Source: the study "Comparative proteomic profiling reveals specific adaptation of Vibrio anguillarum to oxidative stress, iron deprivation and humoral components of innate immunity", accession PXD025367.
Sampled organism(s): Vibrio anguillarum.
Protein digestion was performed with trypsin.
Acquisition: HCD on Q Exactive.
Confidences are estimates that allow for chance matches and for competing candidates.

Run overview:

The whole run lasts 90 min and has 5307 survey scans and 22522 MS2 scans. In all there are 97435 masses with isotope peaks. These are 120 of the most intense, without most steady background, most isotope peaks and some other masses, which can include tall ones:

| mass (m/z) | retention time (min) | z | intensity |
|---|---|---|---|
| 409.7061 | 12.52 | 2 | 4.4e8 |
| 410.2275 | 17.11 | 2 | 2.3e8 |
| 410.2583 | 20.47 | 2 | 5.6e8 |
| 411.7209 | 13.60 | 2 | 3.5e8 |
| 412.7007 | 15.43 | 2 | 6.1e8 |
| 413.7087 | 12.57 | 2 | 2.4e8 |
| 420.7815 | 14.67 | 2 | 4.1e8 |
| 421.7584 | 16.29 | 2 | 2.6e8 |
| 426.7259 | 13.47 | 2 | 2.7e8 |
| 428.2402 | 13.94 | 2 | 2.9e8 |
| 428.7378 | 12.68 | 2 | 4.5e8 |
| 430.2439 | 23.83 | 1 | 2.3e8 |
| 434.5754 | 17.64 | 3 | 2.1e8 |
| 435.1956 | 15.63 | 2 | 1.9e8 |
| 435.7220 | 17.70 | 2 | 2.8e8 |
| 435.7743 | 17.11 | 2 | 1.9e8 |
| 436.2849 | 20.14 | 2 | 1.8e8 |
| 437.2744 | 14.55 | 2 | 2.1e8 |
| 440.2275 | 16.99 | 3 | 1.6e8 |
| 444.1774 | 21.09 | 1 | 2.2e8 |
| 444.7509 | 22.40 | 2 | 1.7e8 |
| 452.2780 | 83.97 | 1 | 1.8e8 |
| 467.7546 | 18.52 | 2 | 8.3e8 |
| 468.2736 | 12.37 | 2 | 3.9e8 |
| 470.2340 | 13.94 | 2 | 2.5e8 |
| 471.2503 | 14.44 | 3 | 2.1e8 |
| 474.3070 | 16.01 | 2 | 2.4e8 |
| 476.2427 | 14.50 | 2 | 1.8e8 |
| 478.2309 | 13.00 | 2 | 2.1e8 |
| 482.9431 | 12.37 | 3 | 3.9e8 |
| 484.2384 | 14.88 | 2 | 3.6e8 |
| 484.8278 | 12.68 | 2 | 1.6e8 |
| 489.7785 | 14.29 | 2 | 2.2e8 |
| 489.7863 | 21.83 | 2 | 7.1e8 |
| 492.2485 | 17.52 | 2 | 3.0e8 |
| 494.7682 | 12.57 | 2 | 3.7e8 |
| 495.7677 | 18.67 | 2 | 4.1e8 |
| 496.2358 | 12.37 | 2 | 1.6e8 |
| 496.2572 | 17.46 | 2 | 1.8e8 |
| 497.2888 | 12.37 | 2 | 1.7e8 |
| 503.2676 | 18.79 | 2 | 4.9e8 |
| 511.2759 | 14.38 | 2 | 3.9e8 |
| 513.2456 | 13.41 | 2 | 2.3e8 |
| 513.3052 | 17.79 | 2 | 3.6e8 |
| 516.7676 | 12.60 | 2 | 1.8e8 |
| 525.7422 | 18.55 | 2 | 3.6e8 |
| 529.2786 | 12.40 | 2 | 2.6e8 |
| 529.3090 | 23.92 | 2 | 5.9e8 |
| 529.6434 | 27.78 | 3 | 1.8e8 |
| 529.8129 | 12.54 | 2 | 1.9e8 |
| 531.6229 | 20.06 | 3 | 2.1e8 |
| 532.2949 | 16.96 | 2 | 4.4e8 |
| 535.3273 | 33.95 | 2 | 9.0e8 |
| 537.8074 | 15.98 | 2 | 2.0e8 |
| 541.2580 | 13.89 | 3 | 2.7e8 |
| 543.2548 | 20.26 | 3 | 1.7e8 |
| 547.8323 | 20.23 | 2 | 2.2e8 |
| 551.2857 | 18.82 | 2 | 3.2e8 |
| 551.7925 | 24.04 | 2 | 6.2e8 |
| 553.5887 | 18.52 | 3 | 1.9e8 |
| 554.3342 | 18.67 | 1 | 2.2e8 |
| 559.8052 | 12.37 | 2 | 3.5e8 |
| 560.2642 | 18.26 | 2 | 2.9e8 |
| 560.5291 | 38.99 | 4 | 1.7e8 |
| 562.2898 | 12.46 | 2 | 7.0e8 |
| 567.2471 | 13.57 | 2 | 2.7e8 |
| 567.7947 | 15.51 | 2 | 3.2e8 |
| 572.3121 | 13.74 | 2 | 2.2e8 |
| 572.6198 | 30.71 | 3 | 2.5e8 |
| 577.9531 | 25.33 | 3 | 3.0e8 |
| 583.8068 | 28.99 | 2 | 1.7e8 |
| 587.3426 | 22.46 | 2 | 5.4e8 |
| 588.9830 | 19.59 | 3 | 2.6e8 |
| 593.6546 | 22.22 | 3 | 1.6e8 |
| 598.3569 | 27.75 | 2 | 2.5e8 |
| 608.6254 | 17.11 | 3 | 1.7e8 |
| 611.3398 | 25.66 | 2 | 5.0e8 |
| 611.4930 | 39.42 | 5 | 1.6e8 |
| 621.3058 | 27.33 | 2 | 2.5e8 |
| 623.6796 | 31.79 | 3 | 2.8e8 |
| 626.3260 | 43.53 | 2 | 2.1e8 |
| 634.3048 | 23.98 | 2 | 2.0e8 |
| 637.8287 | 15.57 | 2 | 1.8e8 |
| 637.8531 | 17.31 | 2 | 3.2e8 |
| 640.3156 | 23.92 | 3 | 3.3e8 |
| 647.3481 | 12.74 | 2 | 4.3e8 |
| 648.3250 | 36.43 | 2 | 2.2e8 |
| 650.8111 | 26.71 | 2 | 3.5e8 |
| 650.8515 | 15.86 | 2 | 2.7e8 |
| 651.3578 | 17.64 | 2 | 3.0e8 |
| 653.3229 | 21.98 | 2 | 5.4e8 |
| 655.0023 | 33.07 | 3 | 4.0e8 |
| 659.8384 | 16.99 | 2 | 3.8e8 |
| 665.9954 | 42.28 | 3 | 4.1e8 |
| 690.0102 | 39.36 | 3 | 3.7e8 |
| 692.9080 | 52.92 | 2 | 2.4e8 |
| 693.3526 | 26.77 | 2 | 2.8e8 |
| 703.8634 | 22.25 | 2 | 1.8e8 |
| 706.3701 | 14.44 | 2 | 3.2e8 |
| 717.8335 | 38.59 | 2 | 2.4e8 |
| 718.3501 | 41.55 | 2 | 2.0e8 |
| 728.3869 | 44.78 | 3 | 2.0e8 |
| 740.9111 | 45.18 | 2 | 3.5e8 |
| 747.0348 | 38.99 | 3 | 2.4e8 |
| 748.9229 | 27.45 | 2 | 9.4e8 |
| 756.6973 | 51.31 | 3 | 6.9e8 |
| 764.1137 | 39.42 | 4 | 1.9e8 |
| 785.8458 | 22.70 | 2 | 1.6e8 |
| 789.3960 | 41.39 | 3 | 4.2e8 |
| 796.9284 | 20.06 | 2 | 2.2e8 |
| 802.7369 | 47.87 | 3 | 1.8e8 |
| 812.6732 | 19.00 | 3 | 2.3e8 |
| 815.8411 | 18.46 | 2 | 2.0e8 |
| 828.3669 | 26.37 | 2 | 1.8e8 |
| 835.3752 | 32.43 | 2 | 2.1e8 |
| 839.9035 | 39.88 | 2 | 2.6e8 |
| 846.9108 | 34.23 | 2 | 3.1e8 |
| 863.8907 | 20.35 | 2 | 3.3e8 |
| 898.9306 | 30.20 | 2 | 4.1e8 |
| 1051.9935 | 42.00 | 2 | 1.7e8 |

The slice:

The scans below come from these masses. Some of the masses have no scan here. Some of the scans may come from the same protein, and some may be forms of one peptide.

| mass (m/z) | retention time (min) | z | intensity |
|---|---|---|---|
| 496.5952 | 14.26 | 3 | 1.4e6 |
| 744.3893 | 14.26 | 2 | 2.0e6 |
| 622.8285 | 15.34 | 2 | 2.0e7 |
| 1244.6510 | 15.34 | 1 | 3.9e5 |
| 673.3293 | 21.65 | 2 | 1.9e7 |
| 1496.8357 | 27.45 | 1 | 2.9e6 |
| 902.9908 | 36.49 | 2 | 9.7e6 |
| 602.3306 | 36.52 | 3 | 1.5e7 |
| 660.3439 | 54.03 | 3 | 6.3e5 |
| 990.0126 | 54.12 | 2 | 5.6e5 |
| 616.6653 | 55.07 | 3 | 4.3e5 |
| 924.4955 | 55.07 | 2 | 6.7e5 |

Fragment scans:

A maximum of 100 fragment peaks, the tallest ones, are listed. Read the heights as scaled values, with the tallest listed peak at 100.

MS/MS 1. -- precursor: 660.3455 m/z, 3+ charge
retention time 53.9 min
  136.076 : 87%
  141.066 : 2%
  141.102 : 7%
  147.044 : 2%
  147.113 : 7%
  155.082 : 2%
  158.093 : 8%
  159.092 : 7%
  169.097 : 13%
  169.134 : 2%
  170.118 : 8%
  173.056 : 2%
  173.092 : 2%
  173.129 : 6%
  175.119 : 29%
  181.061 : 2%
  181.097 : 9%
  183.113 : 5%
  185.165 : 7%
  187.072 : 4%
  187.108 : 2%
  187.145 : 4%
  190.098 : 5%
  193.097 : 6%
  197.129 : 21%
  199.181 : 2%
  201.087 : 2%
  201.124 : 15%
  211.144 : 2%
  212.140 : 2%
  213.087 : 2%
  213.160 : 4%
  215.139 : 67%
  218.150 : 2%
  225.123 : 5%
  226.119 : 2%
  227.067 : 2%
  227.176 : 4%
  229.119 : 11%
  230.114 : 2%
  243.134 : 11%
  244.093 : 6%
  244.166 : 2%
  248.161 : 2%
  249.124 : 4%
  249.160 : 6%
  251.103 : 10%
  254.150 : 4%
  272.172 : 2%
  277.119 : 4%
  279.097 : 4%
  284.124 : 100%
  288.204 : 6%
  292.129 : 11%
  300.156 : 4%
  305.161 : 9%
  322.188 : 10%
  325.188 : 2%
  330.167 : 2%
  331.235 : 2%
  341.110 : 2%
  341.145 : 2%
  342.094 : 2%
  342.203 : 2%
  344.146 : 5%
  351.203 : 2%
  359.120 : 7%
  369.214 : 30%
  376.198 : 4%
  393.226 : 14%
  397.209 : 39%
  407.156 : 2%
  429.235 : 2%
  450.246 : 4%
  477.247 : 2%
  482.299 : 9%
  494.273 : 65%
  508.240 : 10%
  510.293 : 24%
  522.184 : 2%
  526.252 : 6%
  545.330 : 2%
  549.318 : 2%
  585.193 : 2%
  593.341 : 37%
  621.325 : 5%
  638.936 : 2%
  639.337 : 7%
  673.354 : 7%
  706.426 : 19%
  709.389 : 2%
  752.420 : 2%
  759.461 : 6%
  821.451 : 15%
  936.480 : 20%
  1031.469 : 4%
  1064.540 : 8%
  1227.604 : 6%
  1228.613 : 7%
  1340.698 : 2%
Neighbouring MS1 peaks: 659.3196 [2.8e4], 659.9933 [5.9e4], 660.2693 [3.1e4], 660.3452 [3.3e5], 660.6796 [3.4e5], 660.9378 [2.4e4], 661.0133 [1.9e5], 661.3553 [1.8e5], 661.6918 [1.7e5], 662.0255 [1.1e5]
Assigned peaks: {"136.08": "imm Y", "141.10": "int PA-28", "155.08": "int TA-18", "158.09": "y1-17", "169.10": "int PA", "173.09": "int TA", "173.13": "int VT-28", "175.12": "y1", "183.11": "int VT-18", "185.17": "int LV-28", "187.07": "int AD", "199.18": "int IL-28", "201.12": "int VT", "211.14": "int IP", "213.16": "int LV", "215.14": "a2", "225.12": "b2-18", "227.18": "int IL", "229.12": "int DI", "243.13": "b2", "244.09": "int QD", "284.12": "int PAD", "292.13": "int YQ", "300.16": "int ADI", "305.16": "y2-17", "322.19": "y2", "342.20": "int DIL", "344.15": "int DDL", "359.12": "int QDD", "376.20": "y3-17", "393.23": "y3", "397.21": "int IPAD", "407.16": "int YQD", "429.24": "int DLVT", "477.25": "y4-17", "494.27": "y4", "508.24": "b5-18", "510.29": "int PADIL", "522.18": "int YQDD", "526.25": "b5", "593.34": "y5", "621.33": "b6-18", "639.34": "b6", "673.35": "int PADILY", "706.43": "y6", "752.42": "b7", "821.45": "y7", "936.48": "y8", "1064.54": "y9", "1227.60": "y10", "1228.61": "y10 M+1", "1340.70": "y11"}
Best hit: EIPADILYQDDLVTAFR
Estimated probability: 99%
Source protein: Purine nucleoside phosphoramidase (hinT, A0A191W4Q2)

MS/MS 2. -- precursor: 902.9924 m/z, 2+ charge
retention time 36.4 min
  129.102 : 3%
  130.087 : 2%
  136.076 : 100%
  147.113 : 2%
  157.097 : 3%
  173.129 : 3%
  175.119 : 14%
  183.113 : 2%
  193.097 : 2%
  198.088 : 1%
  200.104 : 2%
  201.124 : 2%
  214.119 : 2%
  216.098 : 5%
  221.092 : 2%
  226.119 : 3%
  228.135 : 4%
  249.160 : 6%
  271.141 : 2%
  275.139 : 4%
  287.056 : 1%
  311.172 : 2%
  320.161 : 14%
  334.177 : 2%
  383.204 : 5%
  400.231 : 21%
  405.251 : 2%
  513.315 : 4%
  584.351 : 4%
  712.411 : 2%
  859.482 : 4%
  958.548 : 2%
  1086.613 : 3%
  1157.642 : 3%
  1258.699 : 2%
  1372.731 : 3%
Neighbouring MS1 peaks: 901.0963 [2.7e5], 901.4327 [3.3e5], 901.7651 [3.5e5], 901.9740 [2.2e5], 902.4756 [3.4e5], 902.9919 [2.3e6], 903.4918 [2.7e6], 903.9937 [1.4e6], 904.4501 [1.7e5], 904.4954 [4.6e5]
Assigned peaks: {"129.10": "a2", "136.08": "imm Y", "157.10": "b2", "175.12": "y1", "193.10": "int GY-28", "198.09": "int NT-18", "200.10": "int AQ", "216.10": "int NT", "221.09": "int GY", "226.12": "int PQ", "228.14": "int IN", "320.16": "b3", "334.18": "int GYI", "383.20": "y3-17", "400.23": "y3", "513.32": "y4", "584.35": "y5", "712.41": "y6", "859.48": "y7", "958.55": "y8", "1086.61": "y9", "1157.64": "y10", "1258.70": "y11", "1372.73": "y12"}
Best hit: VGYINTAQVFQALPQR
Estimated probability: 99%
Source protein: Chaperone protein skp (DYL72_03955, A0A191W5R4)

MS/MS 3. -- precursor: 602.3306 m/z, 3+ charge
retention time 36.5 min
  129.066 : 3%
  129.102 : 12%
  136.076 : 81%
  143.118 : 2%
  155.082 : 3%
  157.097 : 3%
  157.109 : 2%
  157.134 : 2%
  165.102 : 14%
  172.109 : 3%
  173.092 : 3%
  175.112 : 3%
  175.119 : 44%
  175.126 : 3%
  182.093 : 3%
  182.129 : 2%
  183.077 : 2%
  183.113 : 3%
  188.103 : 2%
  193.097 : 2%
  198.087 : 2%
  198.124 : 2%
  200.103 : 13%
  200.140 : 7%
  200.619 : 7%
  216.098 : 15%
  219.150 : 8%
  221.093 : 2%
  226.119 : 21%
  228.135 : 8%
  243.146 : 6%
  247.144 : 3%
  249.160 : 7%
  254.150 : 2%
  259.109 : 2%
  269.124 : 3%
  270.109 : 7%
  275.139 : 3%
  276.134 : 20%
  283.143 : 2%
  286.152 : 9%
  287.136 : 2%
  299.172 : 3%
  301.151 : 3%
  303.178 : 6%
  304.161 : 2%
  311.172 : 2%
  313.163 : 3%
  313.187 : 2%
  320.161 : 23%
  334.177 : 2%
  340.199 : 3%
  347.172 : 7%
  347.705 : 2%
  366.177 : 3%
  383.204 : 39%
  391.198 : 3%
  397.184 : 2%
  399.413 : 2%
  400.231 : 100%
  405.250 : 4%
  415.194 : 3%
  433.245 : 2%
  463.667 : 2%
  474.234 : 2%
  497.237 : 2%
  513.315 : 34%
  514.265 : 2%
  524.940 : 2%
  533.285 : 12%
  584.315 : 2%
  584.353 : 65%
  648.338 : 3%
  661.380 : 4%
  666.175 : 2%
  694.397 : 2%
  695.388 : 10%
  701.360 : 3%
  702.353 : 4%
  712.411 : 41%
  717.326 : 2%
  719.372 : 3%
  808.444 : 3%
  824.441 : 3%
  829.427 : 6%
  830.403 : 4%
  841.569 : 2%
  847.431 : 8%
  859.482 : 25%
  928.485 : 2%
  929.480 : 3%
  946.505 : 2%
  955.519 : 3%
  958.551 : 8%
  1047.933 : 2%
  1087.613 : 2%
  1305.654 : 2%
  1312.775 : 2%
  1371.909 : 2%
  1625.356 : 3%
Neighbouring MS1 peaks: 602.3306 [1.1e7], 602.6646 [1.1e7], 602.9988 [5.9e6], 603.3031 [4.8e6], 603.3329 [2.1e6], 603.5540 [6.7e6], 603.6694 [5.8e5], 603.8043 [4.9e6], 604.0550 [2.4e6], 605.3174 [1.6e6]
The same neutral mass as scan 2, at another charge and at about the same time. The peaks in common include that scan's b3, y1, y3, y4, y5, y6, y7 and y8.
Assigned peaks: {"129.10": "a2", "136.08": "imm Y", "155.08": "int TA-18", "157.10": "b2", "157.11": "y1-18", "172.11": "int AQ-28", "173.09": "int TA", "175.12": "y1", "188.10": "int NT-28", "193.10": "int GY-28", "198.09": "int NT-18", "198.12": "int PQ-28", "200.10": "int AQ", "200.14": "int IN-28", "200.62": "y3(2+)", "216.10": "int NT", "219.15": "int VF-28", "221.09": "int GY", "226.12": "int PQ", "228.14": "int IN", "247.14": "int VF", "269.12": "int NTA-18", "276.13": "int FQ", "286.15": "y2-17", "287.14": "int NTA", "299.17": "int AQV", "301.15": "int TAQ", "303.18": "y2", "313.19": "int QAL", "320.16": "b3", "334.18": "int GYI", "347.17": "int FQA", "383.20": "y3-17", "391.20": "int YIN", "400.23": "y3", "405.25": "a4", "415.19": "int NTAQ", "433.25": "b4", "513.32": "y4", "584.35": "y5", "648.34": "b6", "695.39": "y6-17", "701.36": "b7-18", "702.35": "b7-17", "712.41": "y6", "719.37": "b7", "829.43": "b8-18", "830.40": "b8-17", "847.43": "b8", "859.48": "y7", "928.49": "b9-18", "929.48": "b9-17", "946.51": "b9", "958.55": "y8"}
Best hit: VGYINTAQVFQALPQR
Estimated probability: 99%
Source protein: Chaperone protein skp (DYL72_03955, A0A191W5R4)

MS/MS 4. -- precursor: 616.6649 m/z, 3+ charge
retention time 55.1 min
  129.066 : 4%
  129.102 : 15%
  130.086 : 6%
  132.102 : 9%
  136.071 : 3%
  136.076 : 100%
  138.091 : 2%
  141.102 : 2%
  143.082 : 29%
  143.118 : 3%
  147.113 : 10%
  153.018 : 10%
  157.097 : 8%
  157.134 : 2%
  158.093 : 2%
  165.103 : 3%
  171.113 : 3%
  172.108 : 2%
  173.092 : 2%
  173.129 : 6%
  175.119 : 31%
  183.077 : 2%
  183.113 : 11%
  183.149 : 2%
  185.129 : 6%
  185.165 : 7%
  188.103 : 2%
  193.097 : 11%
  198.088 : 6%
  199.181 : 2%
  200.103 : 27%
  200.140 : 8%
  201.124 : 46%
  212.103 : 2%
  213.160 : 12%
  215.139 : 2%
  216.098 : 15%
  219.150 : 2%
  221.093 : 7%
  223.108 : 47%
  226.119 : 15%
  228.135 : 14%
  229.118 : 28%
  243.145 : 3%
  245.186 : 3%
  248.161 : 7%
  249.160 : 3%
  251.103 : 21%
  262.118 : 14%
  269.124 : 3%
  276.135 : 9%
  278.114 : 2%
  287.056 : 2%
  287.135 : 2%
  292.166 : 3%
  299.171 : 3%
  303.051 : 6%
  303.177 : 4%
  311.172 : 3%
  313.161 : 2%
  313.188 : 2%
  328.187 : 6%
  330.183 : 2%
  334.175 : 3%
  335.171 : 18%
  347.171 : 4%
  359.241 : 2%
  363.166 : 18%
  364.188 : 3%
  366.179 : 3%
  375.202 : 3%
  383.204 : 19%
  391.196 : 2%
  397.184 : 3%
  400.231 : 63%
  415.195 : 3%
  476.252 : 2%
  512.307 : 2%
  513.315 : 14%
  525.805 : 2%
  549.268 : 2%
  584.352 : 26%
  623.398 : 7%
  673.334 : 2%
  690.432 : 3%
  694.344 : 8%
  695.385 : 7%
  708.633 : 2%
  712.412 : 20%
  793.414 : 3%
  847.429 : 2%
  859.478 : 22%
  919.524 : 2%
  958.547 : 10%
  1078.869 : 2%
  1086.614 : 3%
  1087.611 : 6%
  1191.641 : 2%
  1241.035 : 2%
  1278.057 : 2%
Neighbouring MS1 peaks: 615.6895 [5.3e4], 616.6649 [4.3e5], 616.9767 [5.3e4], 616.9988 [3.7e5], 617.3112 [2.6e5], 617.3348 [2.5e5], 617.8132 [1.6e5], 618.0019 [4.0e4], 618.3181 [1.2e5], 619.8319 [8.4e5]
Against scan 2, this peptide measures about 43.00 Da heavier. The peaks in common include that scan's y1, y3, y4, y5, y6, y7, y8 and y9. Moved by the same mass: that scan's b2 to 200.10, b3 to 363.17.
Assigned peaks: {"136.08": "imm Y", "143.08": "b1", "157.13": "int AL-28", "158.09": "y1-17", "172.11": "a2", "173.09": "int TA", "175.12": "y1", "185.13": "int AL", "188.10": "int NT-28", "193.10": "int GY-28", "198.09": "int NT-18", "200.10": "b2", "200.14": "int IN-28", "216.10": "int NT", "221.09": "int GY", "226.12": "int PQ", "228.14": "int IN", "269.12": "int NTA-18", "276.14": "int FQ", "287.14": "int NTA", "299.17": "int AQV", "303.18": "y2", "313.19": "int QAL", "334.18": "int GYI", "335.17": "a3", "347.17": "int FQA", "363.17": "b3", "375.20": "int QVF", "383.20": "y3-17", "391.20": "int YIN", "400.23": "y3", "415.20": "int NTAQ", "476.25": "b4", "513.32": "y4", "584.35": "y5", "673.33": "b6-18", "695.39": "y6-17", "712.41": "y6", "859.48": "y7", "958.55": "y8", "1086.61": "y9"}
Best hit: [+43.0058]-VGYINTAQVFQALPQR
Estimated probability: 90%
Source protein: Chaperone protein skp (DYL72_03955, A0A191W5R4)

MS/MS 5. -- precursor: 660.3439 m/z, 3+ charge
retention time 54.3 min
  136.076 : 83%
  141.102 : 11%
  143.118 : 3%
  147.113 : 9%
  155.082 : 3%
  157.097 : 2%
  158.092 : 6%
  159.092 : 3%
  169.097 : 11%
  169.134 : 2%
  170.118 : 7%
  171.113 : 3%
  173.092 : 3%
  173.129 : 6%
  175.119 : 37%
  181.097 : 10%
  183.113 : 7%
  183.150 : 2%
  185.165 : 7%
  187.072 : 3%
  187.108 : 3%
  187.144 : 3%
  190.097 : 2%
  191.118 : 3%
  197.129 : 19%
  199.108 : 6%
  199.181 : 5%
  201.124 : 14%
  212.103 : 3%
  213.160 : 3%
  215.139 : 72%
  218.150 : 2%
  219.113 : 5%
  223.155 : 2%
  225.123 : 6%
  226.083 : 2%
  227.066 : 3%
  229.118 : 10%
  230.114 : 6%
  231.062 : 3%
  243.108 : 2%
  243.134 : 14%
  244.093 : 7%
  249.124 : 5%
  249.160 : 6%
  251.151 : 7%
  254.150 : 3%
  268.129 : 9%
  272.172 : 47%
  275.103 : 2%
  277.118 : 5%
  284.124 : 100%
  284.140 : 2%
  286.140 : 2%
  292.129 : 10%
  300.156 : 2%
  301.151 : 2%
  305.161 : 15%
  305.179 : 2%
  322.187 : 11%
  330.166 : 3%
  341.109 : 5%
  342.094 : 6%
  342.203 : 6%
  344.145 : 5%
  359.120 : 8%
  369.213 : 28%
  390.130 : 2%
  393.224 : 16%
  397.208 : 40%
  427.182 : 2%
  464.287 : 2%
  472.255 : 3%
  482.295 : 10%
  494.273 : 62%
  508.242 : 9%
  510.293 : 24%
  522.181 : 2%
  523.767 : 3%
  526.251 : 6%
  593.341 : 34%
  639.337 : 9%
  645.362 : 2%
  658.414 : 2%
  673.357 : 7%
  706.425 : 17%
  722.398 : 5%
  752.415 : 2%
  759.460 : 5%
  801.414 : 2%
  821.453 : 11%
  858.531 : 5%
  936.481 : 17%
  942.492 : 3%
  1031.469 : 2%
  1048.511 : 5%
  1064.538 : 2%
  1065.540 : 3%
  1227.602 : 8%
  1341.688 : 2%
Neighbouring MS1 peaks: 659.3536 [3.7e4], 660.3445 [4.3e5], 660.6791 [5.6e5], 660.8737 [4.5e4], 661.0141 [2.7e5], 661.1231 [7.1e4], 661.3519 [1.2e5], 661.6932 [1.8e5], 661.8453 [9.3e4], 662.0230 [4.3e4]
Same precursor as scan 1 and at about the same time. Recurring here: scan 1's y3, y4, y5, y6, y7, y8, y9 and y10.
Assigned peaks: {"136.08": "imm Y", "141.10": "int PA-28", "155.08": "int TA-18", "158.09": "y1-17", "169.10": "int PA", "173.09": "int TA", "173.13": "int VT-28", "175.12": "y1", "183.11": "int VT-18", "185.17": "int LV-28", "187.07": "int AD", "191.12": "int AF-28", "201.12": "int VT", "213.16": "int LV", "215.14": "a2", "219.11": "int AF", "225.12": "b2-18", "229.12": "int DI", "231.06": "int DD", "243.13": "b2", "244.09": "int QD", "284.12": "int PAD", "292.13": "int YQ", "300.16": "int ADI", "305.16": "y2-17", "322.19": "y2", "342.20": "int DIL", "344.15": "int DDL", "359.12": "int QDD", "393.22": "y3", "397.21": "int IPAD", "494.27": "y4", "508.24": "b5-18", "510.29": "int PADIL", "522.18": "int YQDD", "523.77": "y9-18(2+)", "526.25": "b5", "593.34": "y5", "639.34": "b6", "673.36": "int PADILY", "706.43": "y6", "752.42": "b7", "821.45": "y7", "936.48": "y8", "1064.54": "y9", "1065.54": "y9 M+1", "1227.60": "y10"}
Best hit: EIPADILYQDDLVTAFR
Estimated probability: 99%
Source protein: Purine nucleoside phosphoramidase (hinT, A0A191W4Q2)

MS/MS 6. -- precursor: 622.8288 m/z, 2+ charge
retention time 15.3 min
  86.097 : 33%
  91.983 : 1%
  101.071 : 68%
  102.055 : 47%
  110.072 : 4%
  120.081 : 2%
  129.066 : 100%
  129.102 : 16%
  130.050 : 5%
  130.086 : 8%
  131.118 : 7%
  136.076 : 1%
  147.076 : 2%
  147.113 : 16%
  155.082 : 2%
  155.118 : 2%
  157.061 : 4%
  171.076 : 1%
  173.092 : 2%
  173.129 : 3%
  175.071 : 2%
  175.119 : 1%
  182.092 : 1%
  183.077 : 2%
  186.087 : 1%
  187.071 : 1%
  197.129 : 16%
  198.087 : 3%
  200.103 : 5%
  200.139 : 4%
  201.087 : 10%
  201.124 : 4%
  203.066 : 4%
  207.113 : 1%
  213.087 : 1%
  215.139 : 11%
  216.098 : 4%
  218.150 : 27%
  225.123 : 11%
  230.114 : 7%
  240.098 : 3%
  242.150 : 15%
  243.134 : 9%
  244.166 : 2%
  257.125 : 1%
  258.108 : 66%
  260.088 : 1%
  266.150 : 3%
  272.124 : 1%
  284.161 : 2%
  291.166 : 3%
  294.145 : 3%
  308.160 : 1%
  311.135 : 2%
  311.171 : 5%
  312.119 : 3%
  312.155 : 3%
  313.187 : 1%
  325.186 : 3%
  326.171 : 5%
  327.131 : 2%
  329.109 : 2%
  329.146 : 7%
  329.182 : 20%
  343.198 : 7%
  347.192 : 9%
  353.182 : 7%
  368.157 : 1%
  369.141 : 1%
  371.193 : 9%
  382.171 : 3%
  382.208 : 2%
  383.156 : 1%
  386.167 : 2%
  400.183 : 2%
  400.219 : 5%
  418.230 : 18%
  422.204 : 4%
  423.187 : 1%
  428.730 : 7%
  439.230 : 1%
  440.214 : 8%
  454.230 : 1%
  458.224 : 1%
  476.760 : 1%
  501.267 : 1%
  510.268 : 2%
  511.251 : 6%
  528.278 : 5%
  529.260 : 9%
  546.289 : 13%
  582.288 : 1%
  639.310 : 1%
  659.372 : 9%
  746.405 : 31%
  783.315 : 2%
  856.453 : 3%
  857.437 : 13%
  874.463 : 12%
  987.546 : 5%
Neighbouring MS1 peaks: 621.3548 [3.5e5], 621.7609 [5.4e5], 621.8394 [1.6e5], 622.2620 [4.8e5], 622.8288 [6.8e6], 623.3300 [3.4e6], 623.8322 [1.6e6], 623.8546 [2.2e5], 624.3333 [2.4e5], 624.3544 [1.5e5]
Assigned peaks: {"86.10": "imm L/I", "101.07": "a2", "102.06": "imm E", "129.07": "b2", "129.10": "y1-18", "130.09": "y1-17", "147.11": "y1", "173.09": "int AE-28", "183.08": "int AE-18", "198.09": "int QS-18", "200.10": "int QA", "200.14": "y2-18", "201.09": "int AE", "201.12": "y2-17", "215.14": "int EL-28", "216.10": "int QS", "218.15": "y2", "225.12": "int EL-18", "230.11": "a3", "240.10": "b3-18", "242.15": "int LQ", "243.13": "int EL", "258.11": "b3", "272.12": "int AEA", "311.14": "int QAE-18", "313.19": "int IQA", "329.15": "int QAE", "329.18": "y3-18", "343.20": "a4", "347.19": "y3", "353.18": "b4-18", "371.19": "b4", "400.18": "int QAEA", "400.22": "y4-18", "418.23": "y4", "428.73": "y8-18(2+)", "458.22": "int ELQS", "528.28": "y5-18", "529.26": "y5-17", "546.29": "y5", "659.37": "y6", "746.41": "y7", "856.45": "y8-18", "857.44": "y8-17", "874.46": "y8", "987.55": "y9"}
Best hit: GAELQSIQAEAK
Estimated probability: 99%
Source protein: Chaperone protein skp (DYL72_03955, A0A191W5R4)

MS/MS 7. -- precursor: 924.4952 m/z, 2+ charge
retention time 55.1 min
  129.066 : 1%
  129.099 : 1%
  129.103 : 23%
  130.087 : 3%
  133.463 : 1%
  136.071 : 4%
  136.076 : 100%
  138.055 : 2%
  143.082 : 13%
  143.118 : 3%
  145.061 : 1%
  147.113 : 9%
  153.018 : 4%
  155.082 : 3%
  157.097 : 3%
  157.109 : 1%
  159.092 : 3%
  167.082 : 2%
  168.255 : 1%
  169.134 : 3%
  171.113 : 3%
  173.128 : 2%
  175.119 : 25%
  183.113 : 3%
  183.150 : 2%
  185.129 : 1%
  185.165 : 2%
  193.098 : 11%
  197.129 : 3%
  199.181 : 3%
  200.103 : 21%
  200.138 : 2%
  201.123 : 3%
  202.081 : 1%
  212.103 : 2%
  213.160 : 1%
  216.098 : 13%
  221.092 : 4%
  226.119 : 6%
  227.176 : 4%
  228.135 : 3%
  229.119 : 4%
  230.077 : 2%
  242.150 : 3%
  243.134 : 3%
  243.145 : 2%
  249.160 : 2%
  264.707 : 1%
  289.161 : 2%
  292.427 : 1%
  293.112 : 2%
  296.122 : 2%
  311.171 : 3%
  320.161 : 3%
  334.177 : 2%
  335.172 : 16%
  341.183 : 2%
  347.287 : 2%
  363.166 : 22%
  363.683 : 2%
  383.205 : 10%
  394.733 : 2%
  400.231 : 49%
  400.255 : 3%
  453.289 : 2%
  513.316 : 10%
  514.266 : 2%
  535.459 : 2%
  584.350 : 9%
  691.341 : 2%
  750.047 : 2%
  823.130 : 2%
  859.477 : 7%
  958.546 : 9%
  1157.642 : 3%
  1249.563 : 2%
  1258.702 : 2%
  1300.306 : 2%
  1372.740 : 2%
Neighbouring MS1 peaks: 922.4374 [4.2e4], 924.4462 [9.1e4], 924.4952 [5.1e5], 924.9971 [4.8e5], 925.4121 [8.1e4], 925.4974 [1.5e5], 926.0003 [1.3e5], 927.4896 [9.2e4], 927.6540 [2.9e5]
Same neutral mass as scan 4, at another charge and at about the same time. The peaks in common include scan 4's b2, b3, y1, y3, y4, y5, y7 and y8.
Assigned peaks: {"136.08": "imm Y", "143.08": "b1", "157.11": "y1-18", "175.12": "y1", "185.13": "int AL", "193.10": "int GY-28", "200.10": "b2", "200.14": "int IN-28", "216.10": "int NT", "221.09": "int GY", "226.12": "int PQ", "228.14": "int IN", "334.18": "int GYI", "335.17": "a3", "363.17": "b3", "383.21": "y3-17", "400.23": "y3", "513.32": "y4", "584.35": "y5", "691.34": "b6", "859.48": "y7", "958.55": "y8", "1157.64": "y10", "1258.70": "y11", "1372.74": "y12"}
Best hit: [+43.0058]-VGYINTAQVFQALPQR
Estimated probability: 90%
Source protein: Chaperone protein skp (DYL72_03955, A0A191W5R4)

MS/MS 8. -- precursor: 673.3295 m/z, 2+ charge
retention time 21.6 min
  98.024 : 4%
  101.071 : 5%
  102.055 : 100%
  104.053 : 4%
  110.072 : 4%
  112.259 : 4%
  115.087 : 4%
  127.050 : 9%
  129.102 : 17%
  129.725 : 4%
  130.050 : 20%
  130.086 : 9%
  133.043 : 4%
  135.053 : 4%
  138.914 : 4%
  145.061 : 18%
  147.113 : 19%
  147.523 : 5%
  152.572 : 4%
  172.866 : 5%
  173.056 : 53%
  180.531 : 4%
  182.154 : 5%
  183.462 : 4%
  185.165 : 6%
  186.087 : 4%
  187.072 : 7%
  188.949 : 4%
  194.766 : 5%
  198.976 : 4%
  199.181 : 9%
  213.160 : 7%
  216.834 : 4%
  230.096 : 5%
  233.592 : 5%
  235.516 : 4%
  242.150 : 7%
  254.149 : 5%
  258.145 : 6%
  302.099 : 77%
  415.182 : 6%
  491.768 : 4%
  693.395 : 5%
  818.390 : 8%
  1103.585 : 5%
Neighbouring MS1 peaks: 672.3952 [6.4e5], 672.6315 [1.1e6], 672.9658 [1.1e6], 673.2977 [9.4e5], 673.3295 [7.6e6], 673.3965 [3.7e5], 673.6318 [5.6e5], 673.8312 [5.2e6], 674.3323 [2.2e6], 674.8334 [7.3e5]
Assigned peaks: {"101.07": "imm Q", "102.06": "imm E", "129.10": "y1-18", "130.09": "y1-17", "145.06": "a2", "147.11": "y1", "173.06": "b2", "258.15": "y2-18", "302.10": "b3", "415.18": "b4", "818.39": "y7"}
Best hit: DGELLGQDEIEK
Estimated probability: 80%
Source protein: Chaperone protein skp (DYL72_03955, A0A191W5R4), if the peptide is right

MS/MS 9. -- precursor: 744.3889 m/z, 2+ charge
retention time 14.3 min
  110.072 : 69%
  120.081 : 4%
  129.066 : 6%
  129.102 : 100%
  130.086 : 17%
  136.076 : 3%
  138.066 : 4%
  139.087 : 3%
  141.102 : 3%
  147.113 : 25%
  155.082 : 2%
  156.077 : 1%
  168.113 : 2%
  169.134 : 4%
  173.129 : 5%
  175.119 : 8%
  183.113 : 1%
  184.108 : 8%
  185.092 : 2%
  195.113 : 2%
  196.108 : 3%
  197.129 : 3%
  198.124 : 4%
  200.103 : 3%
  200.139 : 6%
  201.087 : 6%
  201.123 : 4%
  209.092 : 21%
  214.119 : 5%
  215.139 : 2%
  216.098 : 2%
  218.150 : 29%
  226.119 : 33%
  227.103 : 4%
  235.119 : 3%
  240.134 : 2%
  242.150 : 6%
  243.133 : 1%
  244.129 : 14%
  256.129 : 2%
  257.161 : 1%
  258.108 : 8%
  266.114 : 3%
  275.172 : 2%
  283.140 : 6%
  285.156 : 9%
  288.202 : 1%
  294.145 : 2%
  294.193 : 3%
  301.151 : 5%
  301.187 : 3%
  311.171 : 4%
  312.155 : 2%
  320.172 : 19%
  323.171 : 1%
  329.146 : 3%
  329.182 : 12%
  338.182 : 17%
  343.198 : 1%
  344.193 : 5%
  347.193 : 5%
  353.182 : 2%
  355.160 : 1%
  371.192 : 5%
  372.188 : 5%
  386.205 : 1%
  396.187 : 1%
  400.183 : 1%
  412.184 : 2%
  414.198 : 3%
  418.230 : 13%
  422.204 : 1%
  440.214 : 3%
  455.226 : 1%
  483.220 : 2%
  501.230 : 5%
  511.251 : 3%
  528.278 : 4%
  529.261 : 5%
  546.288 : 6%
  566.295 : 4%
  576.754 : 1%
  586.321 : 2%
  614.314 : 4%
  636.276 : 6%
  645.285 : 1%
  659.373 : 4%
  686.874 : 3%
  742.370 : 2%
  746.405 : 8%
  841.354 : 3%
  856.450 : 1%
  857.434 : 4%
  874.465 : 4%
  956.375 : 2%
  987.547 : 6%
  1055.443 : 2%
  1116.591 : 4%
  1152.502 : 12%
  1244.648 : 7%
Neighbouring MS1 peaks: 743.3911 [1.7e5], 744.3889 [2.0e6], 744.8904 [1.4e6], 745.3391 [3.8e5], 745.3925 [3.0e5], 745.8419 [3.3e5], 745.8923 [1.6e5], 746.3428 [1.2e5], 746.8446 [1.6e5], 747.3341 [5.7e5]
Relative to scan 6, the neutral mass is about 243.12 Da heavier. Recurring here: that scan's y2, y3, y4, y5, y6, y7, y8 and y9. Shifted by that mass: scan 6's b2 to 372.19 (b4 here), b3 to 501.23 (b5 here), b4 to 614.31 (b6 here).
Assigned peaks: {"129.10": "y1-18", "130.09": "y1-17", "147.11": "y1", "200.14": "y2-18", "201.12": "y2-17", "218.15": "y2", "226.12": "b2-18", "227.10": "b2-17", "244.13": "b2", "257.16": "int KGA", "258.11": "int GAE", "283.14": "b3-18", "301.15": "b3", "329.15": "int QAE", "329.18": "y3-18", "344.19": "a4", "347.19": "y3", "353.18": "int ELQ-18", "355.16": "b4-17", "371.19": "int ELQ", "372.19": "b4", "386.21": "int KGAE", "400.18": "int QAEA", "418.23": "y4", "483.22": "b5-18", "501.23": "b5", "528.28": "y5-18", "529.26": "y5-17", "546.29": "y5", "586.32": "a6", "614.31": "b6", "659.37": "y6", "686.87": "y13(2+)", "742.37": "b7", "746.41": "y7", "856.45": "y8-18", "857.43": "y8-17", "874.47": "y8", "987.55": "y9", "1116.59": "y10", "1244.65": "y12"}
Best hit: DKGAELQSIQAEAK
Estimated probability: 99%
Source protein: Chaperone protein skp (DYL72_03955, A0A191W5R4)

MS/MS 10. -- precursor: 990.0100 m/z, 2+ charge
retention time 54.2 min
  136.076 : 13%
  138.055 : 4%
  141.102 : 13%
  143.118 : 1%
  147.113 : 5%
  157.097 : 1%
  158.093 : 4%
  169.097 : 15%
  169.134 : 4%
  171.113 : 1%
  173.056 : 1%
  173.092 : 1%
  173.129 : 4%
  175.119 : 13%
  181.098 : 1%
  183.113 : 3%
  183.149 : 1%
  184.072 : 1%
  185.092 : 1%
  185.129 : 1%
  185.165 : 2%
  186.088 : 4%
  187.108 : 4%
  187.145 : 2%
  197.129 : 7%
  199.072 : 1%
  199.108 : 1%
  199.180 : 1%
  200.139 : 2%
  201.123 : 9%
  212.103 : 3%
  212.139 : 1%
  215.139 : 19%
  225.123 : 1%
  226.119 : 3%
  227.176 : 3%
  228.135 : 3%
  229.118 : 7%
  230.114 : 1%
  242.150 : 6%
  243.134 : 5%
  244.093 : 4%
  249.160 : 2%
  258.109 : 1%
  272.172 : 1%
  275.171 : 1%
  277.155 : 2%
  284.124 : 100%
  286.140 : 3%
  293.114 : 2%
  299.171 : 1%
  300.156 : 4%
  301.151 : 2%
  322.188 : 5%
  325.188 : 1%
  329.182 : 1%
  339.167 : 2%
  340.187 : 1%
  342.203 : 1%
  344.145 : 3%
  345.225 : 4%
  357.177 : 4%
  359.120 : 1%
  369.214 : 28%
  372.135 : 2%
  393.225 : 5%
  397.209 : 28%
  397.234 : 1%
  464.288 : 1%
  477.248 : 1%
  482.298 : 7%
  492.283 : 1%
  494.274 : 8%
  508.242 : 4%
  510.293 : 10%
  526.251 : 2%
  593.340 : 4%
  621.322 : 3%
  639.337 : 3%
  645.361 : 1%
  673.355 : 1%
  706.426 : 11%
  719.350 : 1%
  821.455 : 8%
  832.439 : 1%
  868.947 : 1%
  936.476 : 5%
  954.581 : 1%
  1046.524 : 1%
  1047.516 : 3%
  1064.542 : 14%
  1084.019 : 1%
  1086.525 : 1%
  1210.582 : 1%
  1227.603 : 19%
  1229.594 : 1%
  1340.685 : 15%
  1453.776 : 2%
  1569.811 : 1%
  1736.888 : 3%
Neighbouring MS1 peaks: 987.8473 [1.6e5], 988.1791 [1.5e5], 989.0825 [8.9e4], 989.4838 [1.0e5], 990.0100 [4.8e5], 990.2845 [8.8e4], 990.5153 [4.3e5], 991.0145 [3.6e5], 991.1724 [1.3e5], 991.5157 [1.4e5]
The same neutral mass as scan 5, at another charge and at about the same time. The peaks in common include that scan's y3, y4, y5, y6, y7, y8, y9 and y10.
Assigned peaks: {"136.08": "imm Y", "158.09": "y1-17", "175.12": "y1", "215.14": "a2", "225.12": "b2-18", "243.13": "b2", "284.12": "int PAD", "300.16": "int ADI", "322.19": "y2", "340.19": "b3", "342.20": "int DIL", "344.15": "int DDL", "359.12": "int QDD", "393.23": "y3", "397.21": "int IPAD", "477.25": "y4-17", "494.27": "y4", "508.24": "b5-18", "510.29": "int PADIL", "526.25": "b5", "593.34": "y5", "621.32": "b6-18", "639.34": "b6", "673.36": "int PADILY", "706.43": "y6", "821.46": "y7", "868.95": "y15(2+)", "936.48": "y8", "1046.52": "y9-18", "1047.52": "y9-17", "1064.54": "y9", "1210.58": "y10-17", "1227.60": "y10", "1340.69": "y11", "1453.78": "y12", "1736.89": "y15"}
Best hit: EIPADILYQDDLVTAFR
Estimated probability: 99%
Source protein: Purine nucleoside phosphoramidase (hinT, A0A191W4Q2)

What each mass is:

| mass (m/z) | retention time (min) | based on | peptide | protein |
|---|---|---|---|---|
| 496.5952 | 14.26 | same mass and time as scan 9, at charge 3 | DKGAELQSIQAEAK | Chaperone protein skp (A0A191W5R4) |
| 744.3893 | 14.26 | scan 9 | DKGAELQSIQAEAK | Chaperone protein skp (A0A191W5R4) |
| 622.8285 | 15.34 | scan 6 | GAELQSIQAEAK | Chaperone protein skp (A0A191W5R4) |
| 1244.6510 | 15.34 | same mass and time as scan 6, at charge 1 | GAELQSIQAEAK | Chaperone protein skp (A0A191W5R4) |
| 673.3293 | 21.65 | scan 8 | DGELLGQDEIEK (uncertain) | Chaperone protein skp (A0A191W5R4), if the peptide is right |
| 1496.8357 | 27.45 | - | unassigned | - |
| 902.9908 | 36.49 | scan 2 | VGYINTAQVFQALPQR | Chaperone protein skp (A0A191W5R4) |
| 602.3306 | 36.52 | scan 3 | VGYINTAQVFQALPQR | Chaperone protein skp (A0A191W5R4) |
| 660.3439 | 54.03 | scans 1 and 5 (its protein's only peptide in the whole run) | EIPADILYQDDLVTAFR | hinT (rests on one peptide) |
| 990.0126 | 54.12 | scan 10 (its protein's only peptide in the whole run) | EIPADILYQDDLVTAFR | hinT (rests on one peptide) |
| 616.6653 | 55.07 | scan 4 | [+43.0058]-VGYINTAQVFQALPQR | Chaperone protein skp (A0A191W5R4) |
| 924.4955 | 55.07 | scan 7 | [+43.0058]-VGYINTAQVFQALPQR | Chaperone protein skp (A0A191W5R4) |

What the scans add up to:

- Scans 2, 3, 4, 6, 7 and 9: 3 peptides of Chaperone protein skp (DYL72_03955, A0A191W5R4). These scans cover residues 30-45 and 58-71 of its 169 residues. Scan 8 may belong here too.